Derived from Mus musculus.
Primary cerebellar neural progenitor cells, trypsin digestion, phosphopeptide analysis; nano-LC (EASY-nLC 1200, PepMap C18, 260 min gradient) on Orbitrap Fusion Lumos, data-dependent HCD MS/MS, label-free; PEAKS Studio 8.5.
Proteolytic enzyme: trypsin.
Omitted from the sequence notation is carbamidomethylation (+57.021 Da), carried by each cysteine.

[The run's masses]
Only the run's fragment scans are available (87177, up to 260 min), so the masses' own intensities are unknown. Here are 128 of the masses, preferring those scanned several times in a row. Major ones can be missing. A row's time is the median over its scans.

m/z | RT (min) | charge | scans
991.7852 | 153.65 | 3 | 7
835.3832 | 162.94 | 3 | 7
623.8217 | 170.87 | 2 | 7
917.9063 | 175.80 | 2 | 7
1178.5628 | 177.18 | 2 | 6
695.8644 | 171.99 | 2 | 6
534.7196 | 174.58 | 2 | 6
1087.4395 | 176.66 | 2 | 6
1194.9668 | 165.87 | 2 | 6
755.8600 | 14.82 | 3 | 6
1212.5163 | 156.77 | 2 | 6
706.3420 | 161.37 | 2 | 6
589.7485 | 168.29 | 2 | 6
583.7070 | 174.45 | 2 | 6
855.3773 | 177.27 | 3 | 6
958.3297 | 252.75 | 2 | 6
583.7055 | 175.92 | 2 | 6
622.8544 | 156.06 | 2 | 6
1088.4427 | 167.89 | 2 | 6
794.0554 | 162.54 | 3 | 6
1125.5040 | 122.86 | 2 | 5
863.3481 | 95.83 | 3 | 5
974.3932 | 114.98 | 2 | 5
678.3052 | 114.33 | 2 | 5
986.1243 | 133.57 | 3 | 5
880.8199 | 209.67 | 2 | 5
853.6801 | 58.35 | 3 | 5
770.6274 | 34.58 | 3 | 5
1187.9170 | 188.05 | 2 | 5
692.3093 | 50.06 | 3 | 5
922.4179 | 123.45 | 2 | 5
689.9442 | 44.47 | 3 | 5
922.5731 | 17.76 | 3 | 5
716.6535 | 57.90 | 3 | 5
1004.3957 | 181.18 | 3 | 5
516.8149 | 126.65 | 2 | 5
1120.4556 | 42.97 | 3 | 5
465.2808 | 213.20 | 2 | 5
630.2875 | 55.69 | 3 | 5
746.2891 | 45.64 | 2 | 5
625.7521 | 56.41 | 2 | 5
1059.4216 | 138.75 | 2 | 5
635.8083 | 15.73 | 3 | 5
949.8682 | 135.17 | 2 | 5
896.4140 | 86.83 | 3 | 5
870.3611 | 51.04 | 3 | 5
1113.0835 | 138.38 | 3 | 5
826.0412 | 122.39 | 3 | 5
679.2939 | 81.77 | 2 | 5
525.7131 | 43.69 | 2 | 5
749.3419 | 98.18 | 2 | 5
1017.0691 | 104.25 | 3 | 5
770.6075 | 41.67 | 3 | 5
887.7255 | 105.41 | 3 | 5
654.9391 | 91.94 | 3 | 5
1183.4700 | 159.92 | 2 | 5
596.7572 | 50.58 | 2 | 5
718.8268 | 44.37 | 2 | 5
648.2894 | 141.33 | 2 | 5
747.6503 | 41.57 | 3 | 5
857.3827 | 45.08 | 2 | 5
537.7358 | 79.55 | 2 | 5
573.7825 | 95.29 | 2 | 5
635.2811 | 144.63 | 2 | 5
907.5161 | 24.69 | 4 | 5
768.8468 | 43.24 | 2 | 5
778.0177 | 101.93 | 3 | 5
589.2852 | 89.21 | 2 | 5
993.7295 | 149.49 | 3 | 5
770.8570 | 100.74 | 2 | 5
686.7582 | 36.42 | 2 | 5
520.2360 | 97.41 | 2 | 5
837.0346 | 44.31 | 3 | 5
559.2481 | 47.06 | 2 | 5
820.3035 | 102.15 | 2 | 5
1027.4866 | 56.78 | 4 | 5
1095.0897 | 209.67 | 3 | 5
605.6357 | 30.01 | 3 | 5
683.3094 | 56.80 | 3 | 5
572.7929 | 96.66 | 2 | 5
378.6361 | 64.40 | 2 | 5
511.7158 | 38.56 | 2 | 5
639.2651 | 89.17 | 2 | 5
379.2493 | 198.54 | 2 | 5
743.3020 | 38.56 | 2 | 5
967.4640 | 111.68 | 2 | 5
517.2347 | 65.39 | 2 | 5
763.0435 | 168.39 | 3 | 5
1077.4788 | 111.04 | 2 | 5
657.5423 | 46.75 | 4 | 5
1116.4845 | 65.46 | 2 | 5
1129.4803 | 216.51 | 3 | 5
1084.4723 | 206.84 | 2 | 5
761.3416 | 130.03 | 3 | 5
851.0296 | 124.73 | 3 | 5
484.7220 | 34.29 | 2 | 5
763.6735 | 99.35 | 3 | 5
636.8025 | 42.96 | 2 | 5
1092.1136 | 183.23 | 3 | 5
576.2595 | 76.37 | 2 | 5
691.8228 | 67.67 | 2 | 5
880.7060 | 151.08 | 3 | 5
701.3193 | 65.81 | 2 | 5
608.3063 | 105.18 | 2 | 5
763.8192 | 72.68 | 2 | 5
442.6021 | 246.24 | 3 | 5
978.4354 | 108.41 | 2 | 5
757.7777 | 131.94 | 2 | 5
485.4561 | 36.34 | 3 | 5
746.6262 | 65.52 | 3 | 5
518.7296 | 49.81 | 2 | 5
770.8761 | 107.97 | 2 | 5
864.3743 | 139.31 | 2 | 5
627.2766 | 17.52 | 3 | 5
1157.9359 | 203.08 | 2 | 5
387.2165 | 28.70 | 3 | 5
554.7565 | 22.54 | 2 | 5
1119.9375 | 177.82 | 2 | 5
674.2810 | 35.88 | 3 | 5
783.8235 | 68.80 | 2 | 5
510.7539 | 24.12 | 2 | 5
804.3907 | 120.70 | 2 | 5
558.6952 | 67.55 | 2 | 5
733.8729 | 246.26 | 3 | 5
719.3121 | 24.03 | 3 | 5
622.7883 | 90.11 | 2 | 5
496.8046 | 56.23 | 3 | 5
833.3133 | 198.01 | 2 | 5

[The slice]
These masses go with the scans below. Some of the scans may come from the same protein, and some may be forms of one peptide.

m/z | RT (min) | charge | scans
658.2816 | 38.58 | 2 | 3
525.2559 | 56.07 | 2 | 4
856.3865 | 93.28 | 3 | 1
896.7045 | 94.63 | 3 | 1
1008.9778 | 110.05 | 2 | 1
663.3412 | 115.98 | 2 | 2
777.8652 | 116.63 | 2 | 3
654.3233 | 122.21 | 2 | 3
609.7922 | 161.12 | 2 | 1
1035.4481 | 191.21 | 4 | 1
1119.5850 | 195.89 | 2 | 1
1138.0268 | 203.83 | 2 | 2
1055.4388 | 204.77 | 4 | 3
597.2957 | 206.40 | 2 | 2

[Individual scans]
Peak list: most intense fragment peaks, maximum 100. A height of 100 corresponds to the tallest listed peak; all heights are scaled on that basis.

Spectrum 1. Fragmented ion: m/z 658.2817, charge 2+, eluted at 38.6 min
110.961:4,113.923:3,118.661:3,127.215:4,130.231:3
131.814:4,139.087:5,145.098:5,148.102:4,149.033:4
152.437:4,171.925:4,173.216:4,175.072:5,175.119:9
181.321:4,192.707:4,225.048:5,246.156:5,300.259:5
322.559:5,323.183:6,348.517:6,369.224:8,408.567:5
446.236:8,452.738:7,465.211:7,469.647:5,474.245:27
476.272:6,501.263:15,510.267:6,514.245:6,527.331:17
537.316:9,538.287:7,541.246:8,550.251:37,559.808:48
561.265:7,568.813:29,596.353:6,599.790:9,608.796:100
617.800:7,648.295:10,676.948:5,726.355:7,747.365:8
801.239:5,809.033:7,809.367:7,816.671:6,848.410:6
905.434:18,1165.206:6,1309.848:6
Identified fragments: 905.434 y9 | 648.295 y6 | 175.119 y1 | 446.236 y4 | 747.365 y7 | 561.265 y5 | 848.410 y8 | 246.156 y2 | 145.098 a2
Ranked matches:
1. TAS[Phospho]AGTVSDAEAR 50%
2. T[Phospho]ASAGTVSDAEAR 35%
Source protein: Ras association (RalGDS/AF-6) and pleckstrin homology domains 1 (Raph1, F2Z3U3)

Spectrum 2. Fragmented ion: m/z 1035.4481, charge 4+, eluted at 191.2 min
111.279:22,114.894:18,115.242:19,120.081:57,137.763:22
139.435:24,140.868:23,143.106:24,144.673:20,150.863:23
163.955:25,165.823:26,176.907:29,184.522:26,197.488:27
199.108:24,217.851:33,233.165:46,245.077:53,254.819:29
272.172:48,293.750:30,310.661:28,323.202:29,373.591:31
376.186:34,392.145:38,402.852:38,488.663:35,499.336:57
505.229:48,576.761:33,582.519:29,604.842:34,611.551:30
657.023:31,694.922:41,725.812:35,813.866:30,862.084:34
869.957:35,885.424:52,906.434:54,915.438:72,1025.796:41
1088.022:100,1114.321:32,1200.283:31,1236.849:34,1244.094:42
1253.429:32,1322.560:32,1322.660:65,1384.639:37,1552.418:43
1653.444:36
Identified fragments: 1088.022 y19 2+ | 915.438 y16 2+ | 1322.660 y11 | 499.336 y4 | 120.081 immonium F | 906.434 y16-H2O 2+ | 505.229 b4 | 272.172 y2 | 233.165 a2 | 1244.094 y22 2+ | 392.145 int FDE | 1384.639 y25-H3PO4 2+ | 862.084 y23 3+ | 376.186 b3
Ranked matches:
1. IFDEIMGCFCDS[Phospho]PPQSPTFPESGHTSLYDEDKVPR 85%
2. IFDEIMGCFCDSPPQS[Phospho]PTFPESGHTSLYDEDKVPR 5%
Source protein: Acetyl-CoA carboxylase 1 (Acaca, Q5SWU9)

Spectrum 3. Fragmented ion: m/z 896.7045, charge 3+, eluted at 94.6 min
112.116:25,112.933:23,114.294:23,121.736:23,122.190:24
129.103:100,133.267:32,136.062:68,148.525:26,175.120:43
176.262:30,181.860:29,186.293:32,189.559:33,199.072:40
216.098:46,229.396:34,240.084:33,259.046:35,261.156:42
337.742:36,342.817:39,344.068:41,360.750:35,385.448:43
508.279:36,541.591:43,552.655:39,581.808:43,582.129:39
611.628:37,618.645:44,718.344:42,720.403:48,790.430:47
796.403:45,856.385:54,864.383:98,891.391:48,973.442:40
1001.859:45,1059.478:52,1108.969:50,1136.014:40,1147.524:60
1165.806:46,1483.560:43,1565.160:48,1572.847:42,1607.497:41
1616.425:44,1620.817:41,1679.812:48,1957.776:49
Identified fragments: no ion series assigned
Ranked matches: no reliable match

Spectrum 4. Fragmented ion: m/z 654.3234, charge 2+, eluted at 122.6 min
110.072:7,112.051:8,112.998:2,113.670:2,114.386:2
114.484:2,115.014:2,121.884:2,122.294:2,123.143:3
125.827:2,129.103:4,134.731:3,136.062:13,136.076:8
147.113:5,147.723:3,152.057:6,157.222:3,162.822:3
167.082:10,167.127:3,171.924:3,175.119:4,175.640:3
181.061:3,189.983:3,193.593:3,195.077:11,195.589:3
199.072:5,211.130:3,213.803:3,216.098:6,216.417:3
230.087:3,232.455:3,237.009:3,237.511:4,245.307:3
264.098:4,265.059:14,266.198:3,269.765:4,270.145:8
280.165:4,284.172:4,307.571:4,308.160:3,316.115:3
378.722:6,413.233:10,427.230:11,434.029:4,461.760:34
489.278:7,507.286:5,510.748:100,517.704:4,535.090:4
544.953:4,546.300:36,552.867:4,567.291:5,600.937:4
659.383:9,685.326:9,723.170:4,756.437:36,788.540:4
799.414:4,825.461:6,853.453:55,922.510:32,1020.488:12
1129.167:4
Identified fragments: 510.748 y10 2+ | 756.437 y8 | 546.300 y6 | 461.760 y10-H3PO4 2+ | 922.510 y10-H3PO4 | 265.059 int PS[Phospho] | 1020.488 y10 | 413.233 y9-H3PO4 2+ | 659.383 y7 | 270.145 b3-H2O | 489.278 y5 | 825.461 y9-H3PO4 | 378.722 y8 2+ | 567.291 y11 2+ | 175.119 y1
Ranked matches:
1. SSIPS[Phospho]PIGGSLGR 99%
Source protein: Transcription factor SOX-6 (Sox6, P40645)

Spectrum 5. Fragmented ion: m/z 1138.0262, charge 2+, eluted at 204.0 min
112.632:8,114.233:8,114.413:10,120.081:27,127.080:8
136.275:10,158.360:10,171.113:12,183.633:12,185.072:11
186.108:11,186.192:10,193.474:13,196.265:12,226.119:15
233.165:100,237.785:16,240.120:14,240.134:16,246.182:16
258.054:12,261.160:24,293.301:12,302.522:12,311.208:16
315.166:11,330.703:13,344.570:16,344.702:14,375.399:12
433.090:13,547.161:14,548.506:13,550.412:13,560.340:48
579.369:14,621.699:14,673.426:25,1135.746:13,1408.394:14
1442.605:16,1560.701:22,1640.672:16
Identified fragments: 233.165 a2 | 560.340 y5 | 120.081 immonium F | 673.426 y6 | 261.160 b2 | 1560.701 y14-H3PO4 | 1640.672 y14-H2O | 1442.605 y12 | 246.182 y2 | 171.113 int IG | 315.166 int ISN
Ranked matches:
1. FIIGSVSEDNS[Phospho]EDEISNLVK 80%
2. FIIGSVS[Phospho]EDNSEDEISNLVK 5%
Source protein: Acetyl-CoA carboxylase 1 (Acaca, Q5SWU9)

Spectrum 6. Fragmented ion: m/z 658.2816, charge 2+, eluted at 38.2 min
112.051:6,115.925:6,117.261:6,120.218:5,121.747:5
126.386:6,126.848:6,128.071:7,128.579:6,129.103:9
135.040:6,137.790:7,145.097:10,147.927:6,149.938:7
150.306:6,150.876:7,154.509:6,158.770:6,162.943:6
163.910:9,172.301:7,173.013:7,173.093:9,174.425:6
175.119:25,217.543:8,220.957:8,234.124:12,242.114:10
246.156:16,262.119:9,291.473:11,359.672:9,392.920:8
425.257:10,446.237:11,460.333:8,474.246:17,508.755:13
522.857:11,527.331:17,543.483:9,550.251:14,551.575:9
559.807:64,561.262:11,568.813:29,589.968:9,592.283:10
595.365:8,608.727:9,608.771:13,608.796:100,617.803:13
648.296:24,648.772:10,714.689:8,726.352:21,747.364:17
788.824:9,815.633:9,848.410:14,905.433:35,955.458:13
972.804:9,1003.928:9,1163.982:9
Identified fragments: 905.433 y9 | 175.119 y1 | 648.296 y6 | 747.364 y7 | 246.156 y2 | 848.410 y8 | 561.262 y5 | 446.237 y4 | 145.097 a2 | 242.114 b3-H3PO4 | 173.093 b2
Ranked matches:
1. TAS[Phospho]AGTVSDAEAR 95%
2. T[Phospho]ASAGTVSDAEAR 5%
Source protein: Ras association (RalGDS/AF-6) and pleckstrin homology domains 1 (Raph1, F2Z3U3)

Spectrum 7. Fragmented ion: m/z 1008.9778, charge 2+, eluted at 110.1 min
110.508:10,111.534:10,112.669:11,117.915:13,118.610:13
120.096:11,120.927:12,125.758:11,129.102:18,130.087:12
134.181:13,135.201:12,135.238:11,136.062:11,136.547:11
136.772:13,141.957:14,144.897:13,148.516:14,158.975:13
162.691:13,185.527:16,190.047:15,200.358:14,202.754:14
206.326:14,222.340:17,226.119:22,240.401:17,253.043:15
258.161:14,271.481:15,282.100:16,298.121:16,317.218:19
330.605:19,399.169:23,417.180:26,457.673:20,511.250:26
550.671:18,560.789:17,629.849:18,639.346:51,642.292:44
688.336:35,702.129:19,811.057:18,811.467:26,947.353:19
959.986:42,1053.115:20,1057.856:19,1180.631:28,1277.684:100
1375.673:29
Identified fragments: 1277.684 y14-H3PO4 | 639.346 y14-H3PO4 2+ | 642.292 b6 | 959.986 precursor-H3PO4 2+ | 688.336 y14 2+ | 1375.673 y14 | 1180.631 y13-H3PO4 | 511.250 int PSTPQ | 811.467 y9-H3PO4 | 417.180 b4 | 399.169 b4-H2O | 226.119 int PQ | 317.218 y3 | 129.102 y1-H2O | 298.121 b3-H2O | 130.087 y1-NH3
Ranked matches:
1. MPSTPQPPNSAGAVS[Phospho]PTGIK 80%
2. MPSTPQPPNSAGAVSPT[Phospho]GIK 10%
Source protein: Transcription factor SOX-6 (Sox6, P40645)

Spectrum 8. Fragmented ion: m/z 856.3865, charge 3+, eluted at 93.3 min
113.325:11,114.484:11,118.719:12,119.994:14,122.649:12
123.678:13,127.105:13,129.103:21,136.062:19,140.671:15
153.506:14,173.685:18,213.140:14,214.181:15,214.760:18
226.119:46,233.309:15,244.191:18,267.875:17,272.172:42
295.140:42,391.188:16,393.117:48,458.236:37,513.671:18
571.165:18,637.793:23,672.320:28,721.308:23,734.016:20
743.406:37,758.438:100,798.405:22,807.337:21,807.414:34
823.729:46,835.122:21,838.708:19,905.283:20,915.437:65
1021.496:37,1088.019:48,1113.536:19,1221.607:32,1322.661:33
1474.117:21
Against scan 2, the neutral mass is about 1571.63 Da lighter. Recurring here: scan 2's y2, y11, y16 2+ and y19 2+.
Identified fragments: 915.437 y16 2+ | 393.117 b3 | 1088.019 y19 2+ | 226.119 b2 | 823.729 precursor-H3PO4 3+ | 295.140 b3-H3PO4 | 272.172 y2 | 1021.496 y8 | 743.406 y6 | 1322.661 y11 | 1221.607 y10
Ranked matches:
1. PQS[Phospho]PTFPESGHTSLYDEDKVPR 90%
Source protein: Acetyl-CoA carboxylase 1 (Acaca, Q5SWU9)

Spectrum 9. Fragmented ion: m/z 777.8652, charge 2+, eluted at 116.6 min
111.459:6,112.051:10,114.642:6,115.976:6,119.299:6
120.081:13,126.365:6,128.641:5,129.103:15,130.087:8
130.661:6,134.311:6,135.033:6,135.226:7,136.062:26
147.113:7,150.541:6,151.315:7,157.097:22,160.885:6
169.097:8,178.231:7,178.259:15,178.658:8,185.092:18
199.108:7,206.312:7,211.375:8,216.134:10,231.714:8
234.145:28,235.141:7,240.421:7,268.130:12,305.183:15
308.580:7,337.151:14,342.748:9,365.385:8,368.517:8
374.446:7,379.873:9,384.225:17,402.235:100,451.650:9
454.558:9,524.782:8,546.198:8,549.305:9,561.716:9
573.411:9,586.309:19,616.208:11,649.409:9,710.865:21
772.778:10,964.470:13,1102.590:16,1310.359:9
Identified fragments: 402.235 y4 | 234.145 y2 | 157.097 a2 | 586.309 y11-H3PO4 2+ | 185.092 b2 | 384.225 y4-H2O | 1102.590 y10 | 305.183 y3 | 129.103 y1-H2O | 120.081 immonium F | 268.130 b3-H2O | 216.134 y2-H2O | 549.305 y5 | 130.087 y1-NH3 | 169.097 int PA | 147.113 y1 | 199.108 int PT
Ranked matches:
1. SPTS[Phospho]PTQNLFPASK 95%
Source protein: Transcription factor SOX-6 (Sox6, P40645)

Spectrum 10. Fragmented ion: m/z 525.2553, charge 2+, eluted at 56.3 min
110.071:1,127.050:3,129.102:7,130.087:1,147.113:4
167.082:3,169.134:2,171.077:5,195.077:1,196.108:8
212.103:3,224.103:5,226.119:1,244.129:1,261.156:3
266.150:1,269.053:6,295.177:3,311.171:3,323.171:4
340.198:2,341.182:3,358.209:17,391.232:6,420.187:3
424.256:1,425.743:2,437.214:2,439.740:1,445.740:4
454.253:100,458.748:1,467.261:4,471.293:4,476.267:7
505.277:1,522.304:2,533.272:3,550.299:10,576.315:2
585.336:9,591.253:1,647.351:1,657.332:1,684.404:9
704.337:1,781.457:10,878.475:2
Identified fragments: 358.209 y3 | 781.457 y7 | 585.336 y5 | 684.404 y6 | 129.102 y1-H2O | 476.267 precursor-H3PO4 2+ | 391.232 y7 2+ | 269.053 b2 | 171.077 b2-H3PO4 | 147.113 y1 | 471.293 y4 | 261.156 y2 | 311.171 int PVN | 341.182 y3-NH3 | 425.743 y8-H3PO4 2+ | 340.198 y3-H2O | 130.087 y1-NH3 | 424.256 int PVNL | 244.129 y2-NH3
Ranked matches:
1. TS[Phospho]PVNLPNK 98%
Source protein: Transcription factor SOX-6 (Sox6, P40645)

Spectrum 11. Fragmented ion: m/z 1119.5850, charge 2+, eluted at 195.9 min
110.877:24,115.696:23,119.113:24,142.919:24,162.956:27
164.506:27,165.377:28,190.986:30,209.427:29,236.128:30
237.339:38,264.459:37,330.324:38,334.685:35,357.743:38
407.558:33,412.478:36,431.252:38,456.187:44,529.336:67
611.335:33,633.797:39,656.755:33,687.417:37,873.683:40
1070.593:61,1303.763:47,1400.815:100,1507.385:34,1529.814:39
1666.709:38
Identified fragments: 1400.815 y14 | 529.336 y5 | 1070.593 precursor-H3PO4 2+ | 1303.763 y13 | 456.187 b4-H3PO4
Ranked matches:
1. [Gln->pyro-Glu]-QQS[Phospho]FGVKPPPSPLSPVPSVVK 60%
Source protein: Ras association (RalGDS/AF-6) and pleckstrin homology domains 1 (Raph1, F2Z3U3), if the peptide is right

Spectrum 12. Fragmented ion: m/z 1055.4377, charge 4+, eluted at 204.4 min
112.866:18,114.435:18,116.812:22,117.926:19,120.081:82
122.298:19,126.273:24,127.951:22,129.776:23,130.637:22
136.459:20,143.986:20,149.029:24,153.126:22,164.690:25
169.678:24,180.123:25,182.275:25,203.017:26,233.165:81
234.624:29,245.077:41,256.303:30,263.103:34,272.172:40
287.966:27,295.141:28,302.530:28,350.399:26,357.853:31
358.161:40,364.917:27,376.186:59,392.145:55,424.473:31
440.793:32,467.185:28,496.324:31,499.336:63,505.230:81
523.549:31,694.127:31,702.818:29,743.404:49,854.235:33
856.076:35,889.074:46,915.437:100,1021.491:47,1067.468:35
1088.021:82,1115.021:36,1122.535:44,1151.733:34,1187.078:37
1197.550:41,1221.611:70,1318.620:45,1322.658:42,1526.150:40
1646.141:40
Compared with scan 2, the neutral mass is about 79.96 Da heavier. Recurring here: scan 2's b3, b4, y2, y4, y11, y16 2+ and y19 2+.
Identified fragments: 915.437 y16 2+ | 1088.021 y19 2+ | 120.081 immonium F | 233.165 a2 | 505.230 b4 | 1221.611 y10 | 499.336 y4 | 376.186 b3 | 392.145 int FDE | 743.404 y6 | 1021.491 y8 | 1122.535 y20-H3PO4 2+ | 1322.658 y11 | 358.161 int DEI | 272.172 y2
Ranked matches:
1. IFDEIMGCFCDS[Phospho]PPQS[Phospho]PTFPESGHTSLYDEDKVPR 90%
Source protein: Acetyl-CoA carboxylase 1 (Acaca, Q5SWU9)

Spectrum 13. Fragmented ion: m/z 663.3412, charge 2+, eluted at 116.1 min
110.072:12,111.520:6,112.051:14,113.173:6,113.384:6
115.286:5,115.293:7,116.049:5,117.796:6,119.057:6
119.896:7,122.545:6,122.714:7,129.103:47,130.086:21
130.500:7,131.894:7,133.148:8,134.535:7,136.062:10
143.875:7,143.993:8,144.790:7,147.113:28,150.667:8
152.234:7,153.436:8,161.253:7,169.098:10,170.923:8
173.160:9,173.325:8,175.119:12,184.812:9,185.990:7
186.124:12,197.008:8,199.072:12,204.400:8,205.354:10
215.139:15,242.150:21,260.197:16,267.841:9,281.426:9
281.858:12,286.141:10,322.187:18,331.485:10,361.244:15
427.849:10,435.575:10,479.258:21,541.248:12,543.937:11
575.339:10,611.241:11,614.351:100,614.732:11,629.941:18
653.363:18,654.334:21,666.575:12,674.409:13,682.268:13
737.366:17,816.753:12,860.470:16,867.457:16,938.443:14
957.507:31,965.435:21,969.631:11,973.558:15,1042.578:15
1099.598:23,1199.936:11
Identified fragments: 614.351 precursor-H3PO4 2+ | 129.103 y1-H2O | 147.113 y1 | 1099.598 y11-H3PO4 | 965.435 b9 | 130.086 y1-NH3 | 654.334 precursor-H2O 2+ | 653.363 b7-H3PO4 | 860.470 y8 | 867.457 b9-H3PO4 | 260.197 y2 | 361.244 y3 | 973.558 y9 | 1042.578 y10-H3PO4 | 674.409 y6 | 186.124 b2 | 286.141 int ADV | 575.339 y5 | 169.098 b2-NH3
Ranked matches:
1. KGS[Phospho]LADVVDTLK 99%
Source protein: Transcription factor SOX-6 (Sox6, P40645) (or a close relative)

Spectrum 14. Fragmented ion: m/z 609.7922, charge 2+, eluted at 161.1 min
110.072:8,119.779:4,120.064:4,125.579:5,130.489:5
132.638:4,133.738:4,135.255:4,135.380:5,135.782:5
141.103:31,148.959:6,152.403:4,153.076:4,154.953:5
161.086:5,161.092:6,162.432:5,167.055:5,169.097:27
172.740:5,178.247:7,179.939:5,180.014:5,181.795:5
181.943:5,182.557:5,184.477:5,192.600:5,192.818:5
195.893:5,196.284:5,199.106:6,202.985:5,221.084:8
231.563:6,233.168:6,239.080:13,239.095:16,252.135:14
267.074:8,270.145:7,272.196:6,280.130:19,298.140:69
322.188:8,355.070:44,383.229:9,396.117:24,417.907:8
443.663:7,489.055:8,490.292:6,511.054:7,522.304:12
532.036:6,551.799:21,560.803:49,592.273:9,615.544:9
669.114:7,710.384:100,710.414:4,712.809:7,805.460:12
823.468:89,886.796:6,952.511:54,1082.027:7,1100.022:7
Identified fragments: 710.384 y6 | 823.468 y7 | 298.140 b3-H3PO4 | 952.511 y8 | 560.803 precursor-H3PO4 2+ | 169.097 b2-H3PO4 | 396.117 b3 | 239.080 a2 | 805.460 y7-H2O | 522.304 y4 | 322.188 y2 | 267.074 b2
Ranked matches:
1. S[Phospho]VELTSSLFR 99%
Source protein: Catenin beta-1 (Ctnnb1, Q02248)

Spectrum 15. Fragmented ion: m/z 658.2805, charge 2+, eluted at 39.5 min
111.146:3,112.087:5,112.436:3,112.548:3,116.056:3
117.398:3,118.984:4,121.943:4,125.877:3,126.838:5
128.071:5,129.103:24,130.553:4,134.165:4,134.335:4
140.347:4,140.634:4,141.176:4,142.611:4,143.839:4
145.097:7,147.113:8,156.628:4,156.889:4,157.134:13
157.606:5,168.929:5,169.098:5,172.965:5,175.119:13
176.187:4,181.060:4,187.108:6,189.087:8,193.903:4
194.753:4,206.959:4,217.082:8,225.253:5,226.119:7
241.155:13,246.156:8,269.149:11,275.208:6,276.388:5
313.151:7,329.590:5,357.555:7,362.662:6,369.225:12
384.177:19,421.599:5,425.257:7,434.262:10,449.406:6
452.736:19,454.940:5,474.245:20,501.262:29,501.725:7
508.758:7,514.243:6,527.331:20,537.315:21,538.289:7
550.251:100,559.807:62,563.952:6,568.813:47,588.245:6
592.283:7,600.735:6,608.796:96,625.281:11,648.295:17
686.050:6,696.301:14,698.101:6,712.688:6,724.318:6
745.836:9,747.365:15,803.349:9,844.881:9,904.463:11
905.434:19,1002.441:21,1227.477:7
Same precursor as scan 6. The peaks in common include that scan's y1, y2, y6, y7 and y9.
Identified fragments: 905.434 y9 | 648.295 y6 | 747.365 y7 | 175.119 y1 | 246.156 y2 | 313.151 b4-H3PO4 | 145.097 a2 | 112.087 immonium R-NH3
Ranked matches:
1. TAS[Phospho]AGTVSDAEAR 55%
2. T[Phospho]ASAGTVSDAEAR 30%
Source protein: Ras association (RalGDS/AF-6) and pleckstrin homology domains 1 (Raph1, F2Z3U3)

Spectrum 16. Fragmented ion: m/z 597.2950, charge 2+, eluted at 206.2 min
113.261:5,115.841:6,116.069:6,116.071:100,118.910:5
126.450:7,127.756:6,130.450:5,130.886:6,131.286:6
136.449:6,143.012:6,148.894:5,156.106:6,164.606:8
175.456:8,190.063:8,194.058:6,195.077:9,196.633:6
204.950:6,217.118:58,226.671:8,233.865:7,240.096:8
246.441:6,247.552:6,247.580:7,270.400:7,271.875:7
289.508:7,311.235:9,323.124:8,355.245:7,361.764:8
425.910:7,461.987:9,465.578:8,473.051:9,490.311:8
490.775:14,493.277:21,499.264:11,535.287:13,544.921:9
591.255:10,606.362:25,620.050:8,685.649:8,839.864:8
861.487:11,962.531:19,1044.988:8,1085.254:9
Identified fragments: 116.071 y1 | 217.118 y2 | 606.362 b6-H3PO4 | 493.277 b5-H3PO4 | 591.255 b5
Ranked matches:
1. VS[Phospho]PLNLSSVTP 90%
Source protein: Cell division cycle protein 23 homolog (Cdc23, Q8BGZ4)

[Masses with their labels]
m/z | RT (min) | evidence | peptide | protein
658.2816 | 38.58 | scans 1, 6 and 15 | TAS[Phospho]AGTVSDAEAR (site uncertain) | Raph1
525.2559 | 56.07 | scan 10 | TS[Phospho]PVNLPNK | Sox6
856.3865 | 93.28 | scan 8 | PQS[Phospho]PTFPESGHTSLYDEDKVPR | Acaca
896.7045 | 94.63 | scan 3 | not assigned | -
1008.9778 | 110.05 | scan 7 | MPSTPQPPNSAGAVS[Phospho]PTGIK (site uncertain) | Sox6
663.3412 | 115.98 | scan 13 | KGS[Phospho]LADVVDTLK | Sox6 (or a close relative)
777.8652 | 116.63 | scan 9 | SPTS[Phospho]PTQNLFPASK | Sox6
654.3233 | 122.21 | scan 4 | SSIPS[Phospho]PIGGSLGR | Sox6
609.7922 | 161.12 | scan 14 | S[Phospho]VELTSSLFR | Ctnnb1
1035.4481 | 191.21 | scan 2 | IFDEIMGCFCDS[Phospho]PPQSPTFPESGHTSLYDEDKVPR (site uncertain) | Acaca
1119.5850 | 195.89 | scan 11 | [Gln->pyro-Glu]-QQS[Phospho]FGVKPPPSPLSPVPSVVK (uncertain) | Raph1, if the peptide is right
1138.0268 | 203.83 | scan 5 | FIIGSVSEDNS[Phospho]EDEISNLVK (site uncertain) | Acaca
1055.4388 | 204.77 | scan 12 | IFDEIMGCFCDS[Phospho]PPQS[Phospho]PTFPESGHTSLYDEDKVPR | Acaca
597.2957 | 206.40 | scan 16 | VS[Phospho]PLNLSSVTP | Cdc23

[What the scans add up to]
- Scans 2, 5, 8 and 12: 3 peptides of Acetyl-CoA carboxylase 1 (Acaca, Q5SWU9). These scans cover residues 19-38 and 1247-1281 of its 2345 residues.
- Scans 4, 7, 9, 10 and 13: 5 peptides of Transcription factor SOX-6 (Sox6, P40645). These scans cover residues 124-135, 385-404 and 439-474 of its 827 residues. 1 of the peptides could also come from a close relative.